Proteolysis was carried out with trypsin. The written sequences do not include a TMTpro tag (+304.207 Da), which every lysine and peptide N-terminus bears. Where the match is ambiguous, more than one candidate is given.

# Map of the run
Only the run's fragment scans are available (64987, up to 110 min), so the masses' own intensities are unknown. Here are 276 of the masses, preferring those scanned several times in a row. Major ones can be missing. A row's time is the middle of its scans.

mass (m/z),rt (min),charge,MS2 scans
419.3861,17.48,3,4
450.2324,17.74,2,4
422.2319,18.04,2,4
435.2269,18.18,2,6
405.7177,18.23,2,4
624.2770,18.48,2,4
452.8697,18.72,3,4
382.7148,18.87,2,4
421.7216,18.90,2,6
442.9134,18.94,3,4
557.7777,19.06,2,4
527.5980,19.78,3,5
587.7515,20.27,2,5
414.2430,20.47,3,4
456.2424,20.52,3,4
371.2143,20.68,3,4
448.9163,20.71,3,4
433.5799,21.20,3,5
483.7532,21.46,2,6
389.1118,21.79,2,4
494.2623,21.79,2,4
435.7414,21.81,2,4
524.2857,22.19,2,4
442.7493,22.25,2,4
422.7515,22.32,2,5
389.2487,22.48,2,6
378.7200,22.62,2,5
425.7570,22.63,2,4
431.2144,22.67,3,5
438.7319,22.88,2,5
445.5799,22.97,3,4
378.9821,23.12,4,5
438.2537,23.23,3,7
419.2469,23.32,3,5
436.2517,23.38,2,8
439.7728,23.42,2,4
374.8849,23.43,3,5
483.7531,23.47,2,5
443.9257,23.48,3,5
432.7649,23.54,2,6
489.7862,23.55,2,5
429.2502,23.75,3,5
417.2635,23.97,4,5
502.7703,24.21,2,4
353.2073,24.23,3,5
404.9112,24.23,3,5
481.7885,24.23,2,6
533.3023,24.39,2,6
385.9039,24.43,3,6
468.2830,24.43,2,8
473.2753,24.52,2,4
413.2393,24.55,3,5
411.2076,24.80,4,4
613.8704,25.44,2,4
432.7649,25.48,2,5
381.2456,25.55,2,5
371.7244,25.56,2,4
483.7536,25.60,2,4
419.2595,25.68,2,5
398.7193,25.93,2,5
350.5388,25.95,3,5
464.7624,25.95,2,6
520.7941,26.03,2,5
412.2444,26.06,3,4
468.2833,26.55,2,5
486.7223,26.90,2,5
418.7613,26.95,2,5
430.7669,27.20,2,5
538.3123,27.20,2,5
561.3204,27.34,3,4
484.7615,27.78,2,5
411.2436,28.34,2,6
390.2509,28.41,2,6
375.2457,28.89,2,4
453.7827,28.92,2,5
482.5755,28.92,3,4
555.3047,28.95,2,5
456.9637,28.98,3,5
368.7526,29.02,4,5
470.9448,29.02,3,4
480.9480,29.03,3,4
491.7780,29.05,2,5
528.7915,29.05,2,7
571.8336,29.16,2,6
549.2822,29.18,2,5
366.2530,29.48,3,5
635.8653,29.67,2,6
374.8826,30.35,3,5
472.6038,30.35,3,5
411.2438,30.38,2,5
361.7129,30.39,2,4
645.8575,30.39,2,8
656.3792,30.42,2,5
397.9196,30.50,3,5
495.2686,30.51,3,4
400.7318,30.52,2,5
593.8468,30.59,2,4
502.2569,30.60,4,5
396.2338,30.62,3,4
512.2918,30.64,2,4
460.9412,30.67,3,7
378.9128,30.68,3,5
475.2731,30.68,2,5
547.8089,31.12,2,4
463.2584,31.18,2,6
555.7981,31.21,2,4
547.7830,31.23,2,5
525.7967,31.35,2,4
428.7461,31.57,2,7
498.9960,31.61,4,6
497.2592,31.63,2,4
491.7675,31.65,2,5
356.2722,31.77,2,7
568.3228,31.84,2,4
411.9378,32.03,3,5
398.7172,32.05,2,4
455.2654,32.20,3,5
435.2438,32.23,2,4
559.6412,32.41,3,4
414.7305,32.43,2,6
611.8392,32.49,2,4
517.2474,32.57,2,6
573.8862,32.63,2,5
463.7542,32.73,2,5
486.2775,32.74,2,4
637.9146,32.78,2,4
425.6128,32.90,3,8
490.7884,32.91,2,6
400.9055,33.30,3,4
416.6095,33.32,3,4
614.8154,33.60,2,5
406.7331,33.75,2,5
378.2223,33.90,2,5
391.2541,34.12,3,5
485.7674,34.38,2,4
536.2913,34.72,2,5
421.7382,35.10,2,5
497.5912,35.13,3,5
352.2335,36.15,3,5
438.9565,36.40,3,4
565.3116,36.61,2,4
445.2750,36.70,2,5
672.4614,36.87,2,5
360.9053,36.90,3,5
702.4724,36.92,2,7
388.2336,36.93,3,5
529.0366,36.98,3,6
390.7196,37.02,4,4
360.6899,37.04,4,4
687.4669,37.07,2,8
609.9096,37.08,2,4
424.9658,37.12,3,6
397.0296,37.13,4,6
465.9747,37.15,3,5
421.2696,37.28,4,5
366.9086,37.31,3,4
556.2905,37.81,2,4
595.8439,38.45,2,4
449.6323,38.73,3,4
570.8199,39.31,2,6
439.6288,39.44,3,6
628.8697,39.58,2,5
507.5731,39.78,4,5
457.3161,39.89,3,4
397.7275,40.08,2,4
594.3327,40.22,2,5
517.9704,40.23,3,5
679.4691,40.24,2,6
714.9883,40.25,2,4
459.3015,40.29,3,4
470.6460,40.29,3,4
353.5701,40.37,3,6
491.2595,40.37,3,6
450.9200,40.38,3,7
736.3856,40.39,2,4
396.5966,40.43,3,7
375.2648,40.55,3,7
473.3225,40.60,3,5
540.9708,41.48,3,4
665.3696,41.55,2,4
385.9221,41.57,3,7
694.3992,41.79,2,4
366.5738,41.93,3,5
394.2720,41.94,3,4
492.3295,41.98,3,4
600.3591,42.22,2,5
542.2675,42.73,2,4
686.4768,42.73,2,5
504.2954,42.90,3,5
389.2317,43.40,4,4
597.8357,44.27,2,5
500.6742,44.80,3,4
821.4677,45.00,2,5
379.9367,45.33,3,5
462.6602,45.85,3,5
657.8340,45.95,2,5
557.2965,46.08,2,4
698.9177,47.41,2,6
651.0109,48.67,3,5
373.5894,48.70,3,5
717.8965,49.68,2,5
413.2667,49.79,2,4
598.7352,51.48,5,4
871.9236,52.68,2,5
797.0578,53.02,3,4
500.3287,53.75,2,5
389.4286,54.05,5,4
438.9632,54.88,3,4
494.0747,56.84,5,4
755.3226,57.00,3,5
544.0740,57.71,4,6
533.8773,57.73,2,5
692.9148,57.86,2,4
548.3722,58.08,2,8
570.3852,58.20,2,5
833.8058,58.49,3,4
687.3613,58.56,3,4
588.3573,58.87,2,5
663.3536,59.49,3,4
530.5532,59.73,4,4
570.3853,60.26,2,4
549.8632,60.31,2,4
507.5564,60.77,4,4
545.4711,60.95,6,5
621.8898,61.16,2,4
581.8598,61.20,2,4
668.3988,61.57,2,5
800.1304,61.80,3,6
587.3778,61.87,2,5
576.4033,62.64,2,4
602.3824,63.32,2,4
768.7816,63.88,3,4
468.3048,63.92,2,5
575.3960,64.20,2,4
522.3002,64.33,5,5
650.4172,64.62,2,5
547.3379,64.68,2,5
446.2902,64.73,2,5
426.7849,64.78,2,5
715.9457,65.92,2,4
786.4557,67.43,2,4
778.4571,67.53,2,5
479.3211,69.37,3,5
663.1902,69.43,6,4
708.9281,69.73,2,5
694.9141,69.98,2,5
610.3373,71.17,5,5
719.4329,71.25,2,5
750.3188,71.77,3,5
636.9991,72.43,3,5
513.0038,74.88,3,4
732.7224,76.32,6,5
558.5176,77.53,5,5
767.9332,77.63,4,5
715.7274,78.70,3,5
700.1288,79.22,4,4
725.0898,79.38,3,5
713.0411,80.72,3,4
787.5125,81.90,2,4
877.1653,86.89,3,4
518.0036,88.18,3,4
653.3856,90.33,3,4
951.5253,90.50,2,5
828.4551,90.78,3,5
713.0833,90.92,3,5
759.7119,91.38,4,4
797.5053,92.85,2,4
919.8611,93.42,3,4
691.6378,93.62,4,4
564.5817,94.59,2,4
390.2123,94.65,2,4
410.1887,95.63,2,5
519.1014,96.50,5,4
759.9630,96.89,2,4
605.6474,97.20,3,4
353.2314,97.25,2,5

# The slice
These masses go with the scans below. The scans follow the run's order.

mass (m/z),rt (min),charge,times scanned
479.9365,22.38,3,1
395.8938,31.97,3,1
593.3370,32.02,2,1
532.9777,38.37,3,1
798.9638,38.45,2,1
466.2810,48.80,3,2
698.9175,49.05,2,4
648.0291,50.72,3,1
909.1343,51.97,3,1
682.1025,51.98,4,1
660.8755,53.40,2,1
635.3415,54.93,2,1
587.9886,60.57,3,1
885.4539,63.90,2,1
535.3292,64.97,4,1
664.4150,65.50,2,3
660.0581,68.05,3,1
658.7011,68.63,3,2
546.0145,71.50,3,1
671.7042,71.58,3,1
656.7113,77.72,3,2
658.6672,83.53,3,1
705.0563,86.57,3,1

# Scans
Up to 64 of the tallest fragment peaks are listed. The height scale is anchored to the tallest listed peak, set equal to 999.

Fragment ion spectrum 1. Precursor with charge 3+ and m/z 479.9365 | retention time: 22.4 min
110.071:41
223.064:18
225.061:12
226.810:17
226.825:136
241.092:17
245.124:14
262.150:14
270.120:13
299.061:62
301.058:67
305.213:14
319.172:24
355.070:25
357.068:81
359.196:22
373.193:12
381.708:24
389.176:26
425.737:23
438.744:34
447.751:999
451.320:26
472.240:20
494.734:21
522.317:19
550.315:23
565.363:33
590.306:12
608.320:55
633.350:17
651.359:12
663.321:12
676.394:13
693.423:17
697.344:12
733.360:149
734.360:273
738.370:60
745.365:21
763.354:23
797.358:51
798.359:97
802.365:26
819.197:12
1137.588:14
Interpreted peaks: 608.320 = b(3)+, 110.071 = imm. H, 565.363 = y(2)+, 451.320 = y(1)+, 693.423 = y(3)+, 305.213 = whole tag, 676.394 = y(3)-NH3+, 373.193 = b(4)++, 590.306 = b(3)-H2O+
Match: ESSHQNK, 90%

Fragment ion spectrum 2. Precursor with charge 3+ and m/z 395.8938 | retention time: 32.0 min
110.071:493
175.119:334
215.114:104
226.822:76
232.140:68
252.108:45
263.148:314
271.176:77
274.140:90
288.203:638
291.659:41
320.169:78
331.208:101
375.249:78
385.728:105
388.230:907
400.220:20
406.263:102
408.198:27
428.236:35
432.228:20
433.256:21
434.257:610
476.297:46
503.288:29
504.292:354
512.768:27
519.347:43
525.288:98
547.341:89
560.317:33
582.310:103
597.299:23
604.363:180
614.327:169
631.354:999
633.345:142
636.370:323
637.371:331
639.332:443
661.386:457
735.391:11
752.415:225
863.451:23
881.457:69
Interpreted peaks: 388.230 = y(4)+, 434.257 = b(1)+, 110.071 = imm. H, 661.386 = b(4)+, 639.332 = y(7)+, 175.119 = y(1)+, 263.148 = y(5)++, 752.415 = y(8)+, 604.363 = b(3)+, 215.114 = y(2)-NH3+, 582.310 = y(6)+, 406.263 = a(1)+, 331.208 = y(3)+, 525.288 = y(5)+, 547.341 = b(2)+, 320.169 = y(7)++, 232.140 = y(2)+, 252.108 = internal GGH, 519.347 = a(2)+, 291.659 = y(6)++, 428.236 = b(6)++, 735.391 = y(8)-NH3+
Match: EIGGHGVGR, 99%

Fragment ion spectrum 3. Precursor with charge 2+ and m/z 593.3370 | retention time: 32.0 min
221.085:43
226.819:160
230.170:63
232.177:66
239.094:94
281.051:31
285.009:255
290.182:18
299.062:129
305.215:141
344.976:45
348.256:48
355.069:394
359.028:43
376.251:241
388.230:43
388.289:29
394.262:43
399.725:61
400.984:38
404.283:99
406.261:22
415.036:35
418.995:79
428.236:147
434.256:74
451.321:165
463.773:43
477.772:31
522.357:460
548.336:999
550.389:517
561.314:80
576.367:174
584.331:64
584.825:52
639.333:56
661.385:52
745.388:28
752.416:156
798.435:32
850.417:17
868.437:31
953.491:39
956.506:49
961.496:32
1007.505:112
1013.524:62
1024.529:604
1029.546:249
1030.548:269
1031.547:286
Same neutral mass as scan 2, at another charge and at about the same time. Recurring here: that scan's b(1)+, b(4)+, b(6)++, y(4)+, y(7)+ and y(8)+.
Interpreted peaks: 576.367 = a(3)+, 752.416 = y(8)+, 428.236 = b(6)++, 305.215 = whole tag, 434.256 = b(1)+, 584.331 = p-H2O++, 399.725 = b(5)++, 639.333 = y(7)+, 584.825 = p-NH3++, 661.385 = b(4)+, 388.230 = y(4)+, 477.772 = b(7)++, 406.261 = a(1)+
Match: EIGGHGVGR, 90%

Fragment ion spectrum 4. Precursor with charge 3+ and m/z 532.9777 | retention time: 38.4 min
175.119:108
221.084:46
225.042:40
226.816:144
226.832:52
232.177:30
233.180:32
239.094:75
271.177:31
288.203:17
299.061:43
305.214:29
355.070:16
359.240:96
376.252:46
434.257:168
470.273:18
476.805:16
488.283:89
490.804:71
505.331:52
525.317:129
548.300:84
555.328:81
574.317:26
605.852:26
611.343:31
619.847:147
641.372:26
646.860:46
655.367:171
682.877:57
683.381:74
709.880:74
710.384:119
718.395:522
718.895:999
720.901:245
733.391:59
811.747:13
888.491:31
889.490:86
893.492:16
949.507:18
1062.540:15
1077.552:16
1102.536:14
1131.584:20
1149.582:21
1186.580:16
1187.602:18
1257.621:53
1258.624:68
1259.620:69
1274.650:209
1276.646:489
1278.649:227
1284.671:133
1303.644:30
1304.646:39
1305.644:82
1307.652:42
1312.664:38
Interpreted peaks: 655.367 = b(7)++, 619.847 = b(6)++, 525.317 = y(6)++, 175.119 = y(1)+, 359.240 = y(3)+, 488.283 = y(4)+, 548.300 = b(3)+, 555.328 = b(5)++, 490.804 = b(4)++, 376.252 = b(1)+, 611.343 = y(8)++, 271.177 = y(2)-NH3+, 305.214 = whole tag, 574.317 = y(7)-NH3++, 470.273 = y(4)-H2O+, 288.203 = y(2)+
Match: AGDKEEAIR, 99%

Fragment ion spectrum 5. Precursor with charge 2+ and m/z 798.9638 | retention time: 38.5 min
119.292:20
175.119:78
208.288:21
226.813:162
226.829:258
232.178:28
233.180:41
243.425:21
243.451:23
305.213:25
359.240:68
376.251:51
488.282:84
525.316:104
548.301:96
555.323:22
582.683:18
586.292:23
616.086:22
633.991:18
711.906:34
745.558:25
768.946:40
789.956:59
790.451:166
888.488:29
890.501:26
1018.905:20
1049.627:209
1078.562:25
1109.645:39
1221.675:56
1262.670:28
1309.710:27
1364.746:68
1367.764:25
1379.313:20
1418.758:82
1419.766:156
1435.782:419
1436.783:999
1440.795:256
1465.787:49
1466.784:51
Same neutral mass as scan 4, at another charge and at about the same time. The peaks in common include scan 4's b(1)+, b(3)+, b(5)++, y(1)+, y(3)+, y(4)+ and y(6)++.
Interpreted peaks: 1049.627 = y(6)+, 790.451 = p-NH3++, 525.316 = y(6)++, 548.301 = b(3)+, 488.282 = y(4)+, 175.119 = y(1)+, 359.240 = y(3)+, 789.956 = p-H2O++, 1221.675 = y(8)+, 376.251 = b(1)+, 1109.645 = b(5)+, 711.906 = b(8)++, 305.213 = whole tag, 555.323 = b(5)++
Match: AGDKEEAIR, 99%

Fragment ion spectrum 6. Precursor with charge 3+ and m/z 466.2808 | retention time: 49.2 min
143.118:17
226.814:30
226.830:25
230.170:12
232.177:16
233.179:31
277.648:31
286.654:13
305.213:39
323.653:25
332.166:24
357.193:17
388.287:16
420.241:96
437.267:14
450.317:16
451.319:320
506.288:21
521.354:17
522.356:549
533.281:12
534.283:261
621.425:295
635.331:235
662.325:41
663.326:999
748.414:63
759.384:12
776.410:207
Interpreted peaks: 663.326 = b(3)+, 522.356 = y(2)+, 451.319 = y(1)+, 621.425 = y(3)+, 534.283 = b(2)+, 635.331 = a(3)+, 776.410 = b(4)+, 420.241 = b(1)+, 748.414 = a(4)+, 305.213 = whole tag, 506.288 = a(2)+, 759.384 = b(4)-NH3+
Match: DNEIVAK, 99%

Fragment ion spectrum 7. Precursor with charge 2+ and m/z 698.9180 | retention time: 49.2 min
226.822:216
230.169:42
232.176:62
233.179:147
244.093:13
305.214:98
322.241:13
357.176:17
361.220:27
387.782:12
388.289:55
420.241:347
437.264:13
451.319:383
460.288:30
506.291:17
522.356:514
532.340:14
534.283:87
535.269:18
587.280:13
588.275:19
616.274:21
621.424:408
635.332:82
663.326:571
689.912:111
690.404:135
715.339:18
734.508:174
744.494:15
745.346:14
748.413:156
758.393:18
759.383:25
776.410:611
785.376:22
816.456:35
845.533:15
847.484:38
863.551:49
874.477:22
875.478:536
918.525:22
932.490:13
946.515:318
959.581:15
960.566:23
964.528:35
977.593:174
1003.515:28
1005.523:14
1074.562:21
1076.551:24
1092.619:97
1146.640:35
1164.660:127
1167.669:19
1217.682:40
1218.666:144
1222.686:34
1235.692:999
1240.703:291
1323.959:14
The same neutral mass as scan 6, at another charge and at about the same time. The peaks in common include that scan's b(1)+, b(2)+, b(3)+, b(4)+, y(1)+, y(2)+ and y(3)+.
Interpreted peaks: 776.410 = b(4)+, 663.326 = b(3)+, 875.478 = b(5)+, 522.356 = y(2)+, 621.424 = y(3)+, 451.319 = y(1)+, 420.241 = b(1)+, 946.515 = b(6)+, 734.508 = y(4)+, 977.593 = y(6)+, 748.413 = a(4)+, 690.404 = p-NH3++, 689.912 = p-H2O++, 305.214 = whole tag, 534.283 = b(2)+, 635.332 = a(3)+, 863.551 = y(5)+, 847.484 = a(5)+, 759.383 = b(4)-NH3+, 960.566 = y(6)-NH3+, 918.525 = a(6)+, 758.393 = b(4)-H2O+, 357.176 = internal NEI, 506.291 = a(2)+, 845.533 = y(5)-H2O+, 959.581 = y(6)-H2O+, 244.093 = internal NE
Match: DNEIVAK, 99%

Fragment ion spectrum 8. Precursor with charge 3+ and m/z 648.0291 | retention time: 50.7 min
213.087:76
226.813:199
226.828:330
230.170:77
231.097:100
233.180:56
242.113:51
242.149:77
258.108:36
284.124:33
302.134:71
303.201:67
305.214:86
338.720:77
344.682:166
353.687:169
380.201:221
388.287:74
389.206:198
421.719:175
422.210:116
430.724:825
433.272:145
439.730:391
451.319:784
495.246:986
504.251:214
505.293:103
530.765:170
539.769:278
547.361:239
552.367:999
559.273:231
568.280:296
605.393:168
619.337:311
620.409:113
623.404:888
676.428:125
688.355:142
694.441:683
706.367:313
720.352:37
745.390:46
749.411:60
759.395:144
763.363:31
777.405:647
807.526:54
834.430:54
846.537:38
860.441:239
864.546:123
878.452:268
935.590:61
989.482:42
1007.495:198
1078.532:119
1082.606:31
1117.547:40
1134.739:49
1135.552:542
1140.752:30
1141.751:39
Interpreted peaks: 552.367 = y(2)+, 623.404 = y(3)+, 451.319 = y(1)+, 694.441 = y(4)+, 777.405 = b(5)+, 1135.552 = b(9)+, 706.367 = b(4)+, 619.337 = b(3)+, 878.452 = b(6)+, 860.441 = b(6)-H2O+, 1007.495 = b(7)+, 605.393 = y(3)-H2O+, 759.395 = b(5)-H2O+, 688.355 = b(4)-H2O+, 676.428 = y(4)-H2O+, 864.546 = y(6)+, 1078.532 = b(8)+, 505.293 = b(2)+, 231.097 = internal TE, 305.214 = whole tag, 242.149 = internal AGL, 338.720 = y(4)-H2O++, 213.087 = internal TE-H2O, 302.134 = internal ATE, 303.201 = y(3)-H2O++, 935.590 = y(7)+, 749.411 = a(5)+, 807.526 = y(5)+, 989.482 = b(7)-H2O+, 1117.547 = b(9)-H2O+, 846.537 = y(6)-H2O+, 258.108 = internal EAG, 284.124 = internal ATE-H2O
Match: Q(+0.98)ANSATEAGLAATK, 75%; or QAN(+0.98)SATEAGLAATK, 15%

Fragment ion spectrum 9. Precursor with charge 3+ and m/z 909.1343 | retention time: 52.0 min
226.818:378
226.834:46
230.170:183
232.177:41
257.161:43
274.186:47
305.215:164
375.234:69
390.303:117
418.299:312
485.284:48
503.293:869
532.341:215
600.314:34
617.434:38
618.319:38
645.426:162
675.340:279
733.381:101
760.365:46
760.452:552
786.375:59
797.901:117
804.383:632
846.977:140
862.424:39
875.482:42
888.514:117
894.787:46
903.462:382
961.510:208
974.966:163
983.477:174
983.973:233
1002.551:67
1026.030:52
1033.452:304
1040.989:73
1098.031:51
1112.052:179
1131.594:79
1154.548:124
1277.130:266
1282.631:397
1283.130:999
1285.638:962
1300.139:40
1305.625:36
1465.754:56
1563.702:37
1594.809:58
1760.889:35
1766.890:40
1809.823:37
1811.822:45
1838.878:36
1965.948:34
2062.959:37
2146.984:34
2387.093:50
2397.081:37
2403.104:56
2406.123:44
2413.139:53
Interpreted peaks: 503.293 = y(4)+, 804.383 = y(7)+, 760.452 = b(4)+, 903.462 = p-NH3+++, 418.299 = b(1)+, 1033.452 = y(10)+, 675.340 = y(6)+, 983.973 = y(15)++ isotope, 532.341 = b(2)+, 961.510 = b(12)++, 1112.052 = b(15)++, 983.477 = y(15)++, 305.215 = whole tag, 974.966 = y(15)-NH3++, 645.426 = b(3)+, 846.977 = b(9)++, 1154.548 = y(18)++, 797.901 = y(12)++, 888.514 = b(5)+, 390.303 = a(1)+, 733.381 = y(11)++, 1131.594 = b(7)+, 1040.989 = y(16)++, 375.234 = y(3)+, 1002.551 = b(6)+, 786.375 = y(7)-H2O+, 1594.809 = y(12)+, 1465.754 = y(11)+, 1026.030 = b(13)++, 485.284 = y(4)-H2O+, 274.186 = y(2)+, 257.161 = y(2)-NH3+, 875.482 = b(10)++, 862.424 = y(13)++, 617.434 = a(3)+, 618.319 = y(5)+, 2062.959 = y(16)-H2O+, 600.314 = y(5)-H2O+, 1965.948 = y(15)+
Match: LNLDQNEEKGGDEGDQTVR, 99%

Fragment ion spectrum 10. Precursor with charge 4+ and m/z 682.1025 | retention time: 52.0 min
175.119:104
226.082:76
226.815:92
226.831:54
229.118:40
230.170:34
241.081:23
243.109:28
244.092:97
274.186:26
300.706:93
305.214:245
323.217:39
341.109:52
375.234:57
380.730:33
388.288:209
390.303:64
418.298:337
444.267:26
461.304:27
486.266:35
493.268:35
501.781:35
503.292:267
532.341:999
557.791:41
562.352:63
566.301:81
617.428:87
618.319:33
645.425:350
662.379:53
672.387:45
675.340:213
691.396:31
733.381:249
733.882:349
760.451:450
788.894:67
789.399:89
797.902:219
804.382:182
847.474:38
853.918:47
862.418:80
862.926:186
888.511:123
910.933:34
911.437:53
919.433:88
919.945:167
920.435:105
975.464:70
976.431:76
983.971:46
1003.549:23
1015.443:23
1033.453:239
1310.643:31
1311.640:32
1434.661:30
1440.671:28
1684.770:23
The same neutral mass as scan 9, at another charge and at about the same time. The peaks in common include that scan's y(4)+, y(5)+, y(6)+, y(7)+, y(10)+, y(11)++, y(12)++ and y(13)++.
Interpreted peaks: 532.341 = b(2)+, 760.451 = b(4)+, 645.425 = b(3)+, 733.882 = y(11)++ isotope, 418.298 = b(1)+, 503.292 = y(4)+, 733.381 = y(11)++, 305.214 = whole tag, 1033.453 = y(10)+, 797.902 = y(12)++, 675.340 = y(6)+, 804.382 = y(7)+, 888.511 = b(5)+, 175.119 = y(1)+, 244.092 = internal DQ, 789.399 = y(12)-H2O++ isotope, 617.428 = a(3)+, 862.418 = y(13)++, 976.431 = y(9)+, 788.894 = y(12)-H2O++, 390.303 = a(1)+, 562.352 = internal EK, 375.234 = y(3)+, 662.379 = internal KGGD, 911.437 = y(14)-NH3++ isotope, 229.118 = internal LD, 486.266 = y(4)-NH3+, 910.933 = y(14)-NH3++, 618.319 = y(5)+, 691.396 = internal EEK, 243.109 = internal QN, 274.186 = y(2)+, 1015.443 = y(10)-H2O+
Match: LNLDQNEEKGGDEGDQTVR, 99%

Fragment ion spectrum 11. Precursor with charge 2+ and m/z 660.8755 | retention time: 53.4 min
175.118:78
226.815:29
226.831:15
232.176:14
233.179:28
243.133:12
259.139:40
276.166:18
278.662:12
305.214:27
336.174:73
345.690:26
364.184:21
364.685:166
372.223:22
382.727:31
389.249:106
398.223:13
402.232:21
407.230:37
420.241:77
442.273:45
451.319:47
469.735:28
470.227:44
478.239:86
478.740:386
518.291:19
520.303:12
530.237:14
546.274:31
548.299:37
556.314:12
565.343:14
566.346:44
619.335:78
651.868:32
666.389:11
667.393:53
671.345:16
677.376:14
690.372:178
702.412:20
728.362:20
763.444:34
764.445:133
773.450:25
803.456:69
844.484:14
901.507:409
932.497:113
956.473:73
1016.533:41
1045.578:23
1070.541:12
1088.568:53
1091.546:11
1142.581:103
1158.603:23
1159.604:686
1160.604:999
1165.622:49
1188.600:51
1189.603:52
Interpreted peaks: 901.507 = y(9)+, 690.372 = b(5)+, 932.497 = b(7)+, 389.249 = y(3)+, 175.118 = y(1)+, 619.335 = b(4)+, 420.241 = b(1)+, 803.456 = b(6)+, 259.139 = y(2)-NH3+, 548.299 = b(3)+, 651.868 = p-H2O++, 305.214 = whole tag, 773.450 = y(7)+, 1045.578 = b(8)+, 372.223 = y(3)-NH3+, 702.412 = y(6)+, 518.291 = y(4)+, 276.166 = y(2)+, 844.484 = y(8)+, 520.303 = a(3)+
Match: DGAAAIELTR, 99%
Looks chimeric with: HNDGLDYVPTDK (3+), giving 451.319 = y(1)+, 556.314 = b(2)+, 566.346 = y(2)+, 667.393 = y(3)+, 671.345 = b(3)+, 728.362 = b(4)+, 764.445 = y(4)+, 956.473 = b(6)+

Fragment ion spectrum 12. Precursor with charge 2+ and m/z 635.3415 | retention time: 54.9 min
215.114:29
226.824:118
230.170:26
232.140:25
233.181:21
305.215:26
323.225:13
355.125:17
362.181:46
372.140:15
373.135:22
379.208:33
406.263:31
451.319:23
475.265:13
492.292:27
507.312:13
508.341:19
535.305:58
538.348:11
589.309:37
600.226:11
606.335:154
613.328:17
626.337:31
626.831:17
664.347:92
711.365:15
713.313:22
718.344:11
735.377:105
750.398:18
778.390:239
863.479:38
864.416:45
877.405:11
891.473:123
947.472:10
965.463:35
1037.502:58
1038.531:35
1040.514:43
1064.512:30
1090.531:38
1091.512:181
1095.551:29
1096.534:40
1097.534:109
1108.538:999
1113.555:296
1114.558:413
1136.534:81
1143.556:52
Interpreted peaks: 778.390 = b(4)+, 606.335 = y(5)+, 891.473 = b(5)+, 735.377 = y(6)+, 664.347 = b(3)+, 535.305 = b(2)+, 362.181 = y(3)-NH3+, 864.416 = y(7)+, 863.479 = a(5)+, 589.309 = y(5)-NH3+, 379.208 = y(3)+, 626.337 = p-H2O++, 406.263 = b(1)+, 215.114 = y(2)-NH3+, 492.292 = y(4)+, 305.215 = whole tag, 232.140 = y(2)+, 373.135 = internal EEN, 750.398 = a(4)+, 626.831 = p-NH3++, 355.125 = internal EEN-H2O, 507.312 = a(2)+, 475.265 = y(4)-NH3+, 718.344 = y(6)-NH3+
Match: TEENLFGR, 99%

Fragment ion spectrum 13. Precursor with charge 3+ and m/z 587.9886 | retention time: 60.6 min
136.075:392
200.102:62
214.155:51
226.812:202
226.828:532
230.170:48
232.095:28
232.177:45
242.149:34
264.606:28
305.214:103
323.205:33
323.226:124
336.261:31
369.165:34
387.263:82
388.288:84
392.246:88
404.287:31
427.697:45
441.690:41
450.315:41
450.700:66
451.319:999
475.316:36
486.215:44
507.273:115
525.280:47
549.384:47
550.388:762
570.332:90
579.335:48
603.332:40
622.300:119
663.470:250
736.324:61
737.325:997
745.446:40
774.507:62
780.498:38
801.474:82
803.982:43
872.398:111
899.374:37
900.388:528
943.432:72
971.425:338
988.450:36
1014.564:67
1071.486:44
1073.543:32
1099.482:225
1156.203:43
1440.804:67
Interpreted peaks: 451.319 = y(1)+, 737.325 = b(4)+, 550.388 = y(2)+, 900.388 = b(5)+, 136.075 = imm. Y, 971.425 = b(6)+, 663.470 = y(3)+, 1099.482 = b(7)+, 622.300 = b(3)+, 507.273 = b(2)+, 872.398 = a(5)+, 305.214 = whole tag, 392.246 = b(1)+, 943.432 = a(6)+, 200.102 = internal AQ, 774.507 = y(4)-NH3+, 214.155 = internal QL-CO, 1071.486 = a(7)+, 242.149 = internal QL
Match: SDN(+0.98)DYAQLVK, 99%

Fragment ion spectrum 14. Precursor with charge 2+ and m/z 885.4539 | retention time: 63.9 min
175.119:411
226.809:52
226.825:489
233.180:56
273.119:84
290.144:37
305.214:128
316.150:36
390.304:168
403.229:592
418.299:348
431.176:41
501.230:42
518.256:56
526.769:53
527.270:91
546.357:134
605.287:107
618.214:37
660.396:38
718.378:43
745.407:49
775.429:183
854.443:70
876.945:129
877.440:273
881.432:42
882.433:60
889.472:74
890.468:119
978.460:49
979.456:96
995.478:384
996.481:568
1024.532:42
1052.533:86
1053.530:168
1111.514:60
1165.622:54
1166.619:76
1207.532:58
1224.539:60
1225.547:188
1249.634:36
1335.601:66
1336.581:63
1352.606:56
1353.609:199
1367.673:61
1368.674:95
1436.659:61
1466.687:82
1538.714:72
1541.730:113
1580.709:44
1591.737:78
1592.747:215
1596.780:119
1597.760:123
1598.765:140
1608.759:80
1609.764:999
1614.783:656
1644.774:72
Interpreted peaks: 403.229 = y(3)+, 175.119 = y(1)+, 995.478 = y(8)+, 418.299 = b(1)+, 775.429 = b(4)+, 390.304 = a(1)+, 546.357 = b(2)+, 876.945 = p-NH3++, 305.214 = whole tag, 605.287 = y(5)+, 1368.674 = b(9)+ isotope, 1052.533 = b(6)+, 273.119 = y(2)-NH3+, 1166.619 = b(7)+ isotope, 889.472 = b(5)+, 1367.673 = b(9)+, 1224.539 = y(10)+, 1207.532 = y(10)-NH3+, 1352.606 = y(11)+, 518.256 = y(4)+, 1165.622 = b(7)+, 978.460 = y(8)-NH3+, 718.378 = y(6)+, 501.230 = y(4)-NH3+, 1024.532 = a(6)+, 881.432 = y(7)+, 431.176 = internal SDLD, 660.396 = b(3)+, 290.144 = y(2)+, 316.150 = internal ISD
Match: LQNDNYISDLDR, 99%

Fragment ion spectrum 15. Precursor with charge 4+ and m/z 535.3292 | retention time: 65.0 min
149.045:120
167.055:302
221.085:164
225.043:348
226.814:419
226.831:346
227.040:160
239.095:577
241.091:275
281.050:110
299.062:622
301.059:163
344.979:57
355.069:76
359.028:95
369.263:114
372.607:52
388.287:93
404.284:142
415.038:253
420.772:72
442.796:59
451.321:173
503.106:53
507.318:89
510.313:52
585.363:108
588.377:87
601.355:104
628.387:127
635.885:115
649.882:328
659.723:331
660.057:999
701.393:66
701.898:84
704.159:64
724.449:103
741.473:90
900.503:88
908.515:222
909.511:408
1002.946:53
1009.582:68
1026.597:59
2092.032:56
Interpreted peaks: 649.882 = b(6)++, 628.387 = y(5)+, 369.263 = b(1)++, 585.363 = b(5)++, 724.449 = y(6)-NH3+, 741.473 = y(6)+, 507.318 = b(3)++, 701.898 = y(12)++ isotope, 420.772 = y(7)++, 1009.582 = y(9)-NH3+, 701.393 = y(12)++, 1026.597 = y(9)+, 442.796 = b(2)++, 510.313 = y(4)-NH3+
Match: KFEVGEVITVRPR, 99%

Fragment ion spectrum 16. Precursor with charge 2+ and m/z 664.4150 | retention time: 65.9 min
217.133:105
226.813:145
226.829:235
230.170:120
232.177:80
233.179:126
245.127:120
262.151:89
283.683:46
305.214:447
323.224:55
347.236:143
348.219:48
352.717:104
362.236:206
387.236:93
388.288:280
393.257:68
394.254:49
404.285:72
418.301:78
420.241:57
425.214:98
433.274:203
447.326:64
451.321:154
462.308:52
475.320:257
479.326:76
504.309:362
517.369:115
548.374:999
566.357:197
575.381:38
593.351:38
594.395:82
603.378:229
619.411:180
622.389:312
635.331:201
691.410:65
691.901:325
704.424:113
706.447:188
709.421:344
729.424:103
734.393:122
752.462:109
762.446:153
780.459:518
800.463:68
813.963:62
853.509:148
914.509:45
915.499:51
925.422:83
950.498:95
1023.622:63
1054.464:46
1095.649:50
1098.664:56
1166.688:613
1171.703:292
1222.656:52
Interpreted peaks: 548.374 = y(2)+, 780.459 = b(5)+, 305.214 = whole tag, 709.421 = b(4)+, 622.389 = b(3)+, 475.320 = b(2)+, 362.236 = b(1)+, 706.447 = y(4)+, 619.411 = y(3)+, 451.321 = y(1)+, 762.446 = b(5)-H2O+, 853.509 = y(5)+, 752.462 = a(5)+, 594.395 = a(3)+, 691.410 = b(4)-H2O+, 447.326 = a(2)+
Match: GLFSAPK, 99%

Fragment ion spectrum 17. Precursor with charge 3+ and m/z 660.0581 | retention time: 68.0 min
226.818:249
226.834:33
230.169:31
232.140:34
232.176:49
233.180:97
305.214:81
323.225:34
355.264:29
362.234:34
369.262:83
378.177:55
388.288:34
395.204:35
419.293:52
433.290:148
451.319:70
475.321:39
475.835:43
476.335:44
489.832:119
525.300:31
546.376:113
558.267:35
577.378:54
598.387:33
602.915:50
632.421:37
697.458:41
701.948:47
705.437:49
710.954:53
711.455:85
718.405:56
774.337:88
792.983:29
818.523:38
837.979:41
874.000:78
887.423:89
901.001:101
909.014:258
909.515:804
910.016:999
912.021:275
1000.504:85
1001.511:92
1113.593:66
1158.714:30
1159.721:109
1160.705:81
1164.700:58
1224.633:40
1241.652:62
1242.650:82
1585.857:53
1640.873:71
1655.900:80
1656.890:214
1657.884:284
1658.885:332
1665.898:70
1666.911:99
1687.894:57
Interpreted peaks: 433.290 = b(2)++, 489.832 = b(3)++, 1001.511 = y(6)+ isotope, 1000.504 = y(6)+, 369.262 = b(1)++, 1242.650 = y(8)+ isotope, 305.214 = whole tag, 451.319 = y(1)+, 1113.593 = y(7)+, 1241.652 = y(8)+, 1224.633 = y(8)-NH3+
Match: KQIEGMTMK, 65%

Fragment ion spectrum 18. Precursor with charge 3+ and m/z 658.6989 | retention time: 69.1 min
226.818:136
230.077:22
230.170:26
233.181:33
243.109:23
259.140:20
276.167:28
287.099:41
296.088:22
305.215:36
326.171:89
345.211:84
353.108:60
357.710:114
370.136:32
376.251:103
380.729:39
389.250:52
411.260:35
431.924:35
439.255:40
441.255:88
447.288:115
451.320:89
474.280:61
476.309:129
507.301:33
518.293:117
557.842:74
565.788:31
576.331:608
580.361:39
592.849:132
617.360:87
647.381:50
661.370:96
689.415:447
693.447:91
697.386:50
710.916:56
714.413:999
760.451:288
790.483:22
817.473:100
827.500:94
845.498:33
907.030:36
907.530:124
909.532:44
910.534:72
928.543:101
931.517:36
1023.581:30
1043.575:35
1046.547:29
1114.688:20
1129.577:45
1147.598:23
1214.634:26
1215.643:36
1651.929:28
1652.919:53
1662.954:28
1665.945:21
Interpreted peaks: 714.413 = y(6)+, 576.331 = b(3)+, 689.415 = b(4)+, 760.451 = b(5)+, 518.293 = y(4)+, 447.288 = b(2)+, 357.710 = y(6)++, 376.251 = b(1)+, 928.543 = y(8)+, 817.473 = b(6)+, 827.500 = y(7)+, 326.171 = internal PVE, 617.360 = y(5)+, 910.534 = y(8)-H2O+, 389.250 = y(3)+, 697.386 = y(6)-NH3+, 1129.577 = b(9)-H2O+, 287.099 = internal GND, 439.255 = internal IPVE, 305.215 = whole tag, 1215.643 = y(11)+ isotope, 931.517 = b(7)+, 411.260 = internal TIPV, 1043.575 = y(9)+, 1046.547 = b(8)+, 276.167 = y(2)+, 1214.634 = y(11)+, 243.109 = internal AGN, 1147.598 = b(9)+, 230.077 = internal ND, 259.140 = y(2)-NH3+
Match: AAELAGNDTIPVEITR, 99%

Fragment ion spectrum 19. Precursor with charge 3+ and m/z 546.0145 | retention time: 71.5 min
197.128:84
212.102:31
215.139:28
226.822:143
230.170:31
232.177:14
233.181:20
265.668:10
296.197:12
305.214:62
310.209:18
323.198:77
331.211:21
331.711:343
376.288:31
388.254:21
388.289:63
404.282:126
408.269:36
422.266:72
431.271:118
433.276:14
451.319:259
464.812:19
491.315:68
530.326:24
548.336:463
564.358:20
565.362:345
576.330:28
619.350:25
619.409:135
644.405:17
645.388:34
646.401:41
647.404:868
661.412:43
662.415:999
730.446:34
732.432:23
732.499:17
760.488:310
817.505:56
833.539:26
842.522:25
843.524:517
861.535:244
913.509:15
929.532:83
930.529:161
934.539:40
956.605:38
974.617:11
Interpreted peaks: 662.415 = y(3)+, 647.404 = b(4)+, 843.524 = b(6)-H2O+, 548.336 = b(3)+, 565.362 = y(2)+, 331.711 = y(3)++, 760.488 = b(5)+, 451.319 = y(1)+, 861.535 = b(6)+, 619.409 = a(4)+, 404.282 = b(1)+, 197.128 = internal LT-H2O, 323.198 = y(3)-NH3++, 491.315 = b(2)+, 305.214 = whole tag, 956.605 = b(7)-H2O+, 645.388 = y(3)-NH3+, 212.102 = internal PN, 376.288 = a(1)+, 215.139 = internal LT, 833.539 = a(6)+, 530.326 = b(3)-H2O+, 388.254 = y(4)++, 564.358 = y(8)-H2O++, 644.405 = y(3)-H2O+, 974.617 = b(7)+
Match: VSGVLTIPNK, 99%

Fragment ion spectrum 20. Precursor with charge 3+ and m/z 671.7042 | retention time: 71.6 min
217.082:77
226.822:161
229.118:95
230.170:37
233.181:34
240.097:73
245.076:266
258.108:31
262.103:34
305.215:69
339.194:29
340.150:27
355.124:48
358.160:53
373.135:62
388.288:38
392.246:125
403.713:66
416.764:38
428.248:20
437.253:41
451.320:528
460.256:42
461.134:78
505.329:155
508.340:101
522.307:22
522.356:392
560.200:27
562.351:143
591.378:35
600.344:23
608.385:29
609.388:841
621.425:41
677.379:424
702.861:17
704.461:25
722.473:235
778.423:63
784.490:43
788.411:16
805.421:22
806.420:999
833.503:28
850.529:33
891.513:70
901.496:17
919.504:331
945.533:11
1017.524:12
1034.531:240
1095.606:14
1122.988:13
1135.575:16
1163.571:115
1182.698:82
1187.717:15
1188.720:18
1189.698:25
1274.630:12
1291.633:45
Interpreted peaks: 806.420 = b(5)+, 609.388 = y(3)+, 451.320 = y(1)+, 677.379 = b(4)+, 522.356 = y(2)+, 919.504 = b(6)+, 245.076 = internal DE, 1034.531 = b(7)+, 722.473 = y(4)+, 505.329 = b(2)+, 562.351 = b(3)+, 392.246 = b(1)+, 1163.571 = b(8)+, 229.118 = internal ID, 217.082 = internal DE-CO, 240.097 = internal EQ-H2O, 891.513 = a(6)+, 305.215 = whole tag, 778.423 = a(5)+, 373.135 = internal DEQ, 358.160 = internal DEI, 355.124 = internal DEQ-H2O, 1291.633 = b(9)+, 416.764 = y(5)-H2O++, 591.378 = y(3)-H2O+, 850.529 = y(5)+, 258.108 = internal EQ, 833.503 = y(5)-NH3+, 340.150 = internal DEI-H2O, 704.461 = y(4)-H2O+, 901.496 = b(6)-H2O+, 1135.575 = a(8)+, 788.411 = b(5)-H2O+
Match: SLGDEIDEQLSAK, 99%

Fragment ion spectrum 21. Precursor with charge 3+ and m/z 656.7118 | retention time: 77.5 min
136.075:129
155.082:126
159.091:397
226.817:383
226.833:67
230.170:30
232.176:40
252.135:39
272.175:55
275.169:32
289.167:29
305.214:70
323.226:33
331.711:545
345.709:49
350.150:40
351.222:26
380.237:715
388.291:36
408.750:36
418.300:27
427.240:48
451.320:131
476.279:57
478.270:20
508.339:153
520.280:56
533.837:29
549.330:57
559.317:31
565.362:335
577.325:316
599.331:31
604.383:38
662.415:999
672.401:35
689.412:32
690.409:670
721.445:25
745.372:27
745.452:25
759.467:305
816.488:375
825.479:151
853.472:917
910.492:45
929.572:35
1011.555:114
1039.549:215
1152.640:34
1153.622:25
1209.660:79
Interpreted peaks: 662.415 = y(4)+, 853.472 = b(5)+, 380.237 = y(5)++, 690.409 = b(4)+, 331.711 = y(4)++, 159.091 = imm. W, 816.488 = y(6)+, 565.362 = y(3)+, 577.325 = b(3)+, 759.467 = y(5)+, 1039.549 = b(6)+, 508.339 = y(2)+, 825.479 = a(5)+, 451.320 = y(1)+, 136.075 = imm. Y, 155.082 = internal GP, 1011.555 = a(6)+, 1209.660 = b(8)+, 305.214 = whole tag, 476.279 = b(2)+, 549.330 = a(3)+, 350.150 = internal YW, 252.135 = internal GPP, 408.750 = y(6)++, 672.401 = b(4)-H2O+, 929.572 = y(7)+, 1152.640 = b(7)+, 559.317 = b(3)-H2O+
Match: GNTLYWIGPPGGK, 99%

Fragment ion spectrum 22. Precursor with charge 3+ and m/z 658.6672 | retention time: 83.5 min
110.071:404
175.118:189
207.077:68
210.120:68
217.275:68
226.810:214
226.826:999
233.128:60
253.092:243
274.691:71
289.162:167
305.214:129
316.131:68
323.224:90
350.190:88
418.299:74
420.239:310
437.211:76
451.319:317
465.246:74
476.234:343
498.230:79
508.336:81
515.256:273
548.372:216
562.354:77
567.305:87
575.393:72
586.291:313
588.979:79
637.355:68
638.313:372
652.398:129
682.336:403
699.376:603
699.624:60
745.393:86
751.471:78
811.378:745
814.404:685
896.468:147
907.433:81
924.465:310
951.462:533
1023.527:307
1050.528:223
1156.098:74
Interpreted peaks: 811.378 = b(4)+, 814.404 = y(7)+, 699.376 = y(6)+, 951.462 = y(8)+, 110.071 = imm. H, 682.336 = b(3)+, 638.313 = b(8)++, 476.234 = y(8)++, 586.291 = y(5)+, 420.239 = b(1)+, 924.465 = b(5)+, 1023.527 = b(6)+, 515.256 = y(4)+, 253.092 = internal HD, 1050.528 = y(9)+, 175.118 = y(1)+, 289.162 = y(2)+, 896.468 = a(5)+, 305.214 = whole tag, 350.190 = y(6)++, 567.305 = b(2)+, 907.433 = b(5)-NH3+, 498.230 = y(4)-NH3+, 437.211 = internal HDLA, 465.246 = internal IVHD
Match: N(+0.98)FDEIVHDLAPENR, 99%

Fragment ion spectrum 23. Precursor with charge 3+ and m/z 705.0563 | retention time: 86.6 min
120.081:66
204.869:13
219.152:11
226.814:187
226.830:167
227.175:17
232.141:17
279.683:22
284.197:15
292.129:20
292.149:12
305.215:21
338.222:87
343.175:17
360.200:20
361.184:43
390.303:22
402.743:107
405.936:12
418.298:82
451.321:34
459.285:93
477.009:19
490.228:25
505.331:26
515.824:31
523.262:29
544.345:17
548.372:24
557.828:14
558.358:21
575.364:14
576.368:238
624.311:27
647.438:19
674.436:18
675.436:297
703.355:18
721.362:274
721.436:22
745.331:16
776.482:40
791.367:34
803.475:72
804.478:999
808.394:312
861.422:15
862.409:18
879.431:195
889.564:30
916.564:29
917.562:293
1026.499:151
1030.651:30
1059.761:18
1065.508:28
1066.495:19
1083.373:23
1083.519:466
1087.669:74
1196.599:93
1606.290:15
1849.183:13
Interpreted peaks: 804.478 = b(5)+, 1083.519 = y(10)+, 808.394 = y(7)+, 675.436 = b(4)+, 917.562 = b(6)+, 721.362 = y(6)+, 576.368 = b(3)+, 879.431 = y(8)+, 1026.499 = y(9)+, 1196.599 = y(11)+, 418.298 = b(1)+, 1087.669 = b(8)+, 120.081 = imm. F, 361.184 = y(6)++, 776.482 = a(5)+, 791.367 = y(7)-NH3+, 889.564 = a(6)+, 1030.651 = b(7)+, 523.262 = y(4)+, 1065.508 = y(10)-H2O+, 624.311 = y(5)+, 505.331 = b(2)+, 490.228 = internal PTYQ, 548.372 = a(3)+, 390.303 = a(1)+, 305.215 = whole tag, 558.358 = b(3)-H2O+, 360.200 = y(3)+, 292.129 = internal YQ, 1066.495 = y(10)-NH3+, 647.438 = a(4)+, 862.409 = y(8)-NH3+, 703.355 = y(6)-H2O+, 227.175 = internal II, 343.175 = y(3)-NH3+, 232.141 = y(2)+, 861.422 = y(8)-H2O+, 284.197 = internal IIG
Match: ISAVEIIGFASPTYQGR, 99%

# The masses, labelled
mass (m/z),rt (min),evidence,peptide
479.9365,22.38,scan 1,ESSHQNK
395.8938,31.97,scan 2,EIGGHGVGR
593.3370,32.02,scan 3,EIGGHGVGR
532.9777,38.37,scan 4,AGDKEEAIR
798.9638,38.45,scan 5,AGDKEEAIR
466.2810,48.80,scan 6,DNEIVAK
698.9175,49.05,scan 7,DNEIVAK
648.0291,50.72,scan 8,Q(+0.98)ANSATEAGLAATK (site uncertain)
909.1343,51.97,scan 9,LNLDQNEEKGGDEGDQTVR
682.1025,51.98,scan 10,LNLDQNEEKGGDEGDQTVR
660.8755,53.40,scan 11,DGAAAIELTR
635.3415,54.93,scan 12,TEENLFGR
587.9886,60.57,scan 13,SDN(+0.98)DYAQLVK
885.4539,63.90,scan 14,LQNDNYISDLDR
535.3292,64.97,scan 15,KFEVGEVITVRPR
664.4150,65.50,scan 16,GLFSAPK
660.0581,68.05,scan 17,KQIEGMTMK (uncertain)
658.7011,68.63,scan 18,AAELAGNDTIPVEITR
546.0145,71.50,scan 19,VSGVLTIPNK
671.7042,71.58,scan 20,SLGDEIDEQLSAK
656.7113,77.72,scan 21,GNTLYWIGPPGGK
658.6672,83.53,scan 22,N(+0.98)FDEIVHDLAPENR
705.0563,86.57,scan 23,ISAVEIIGFASPTYQGR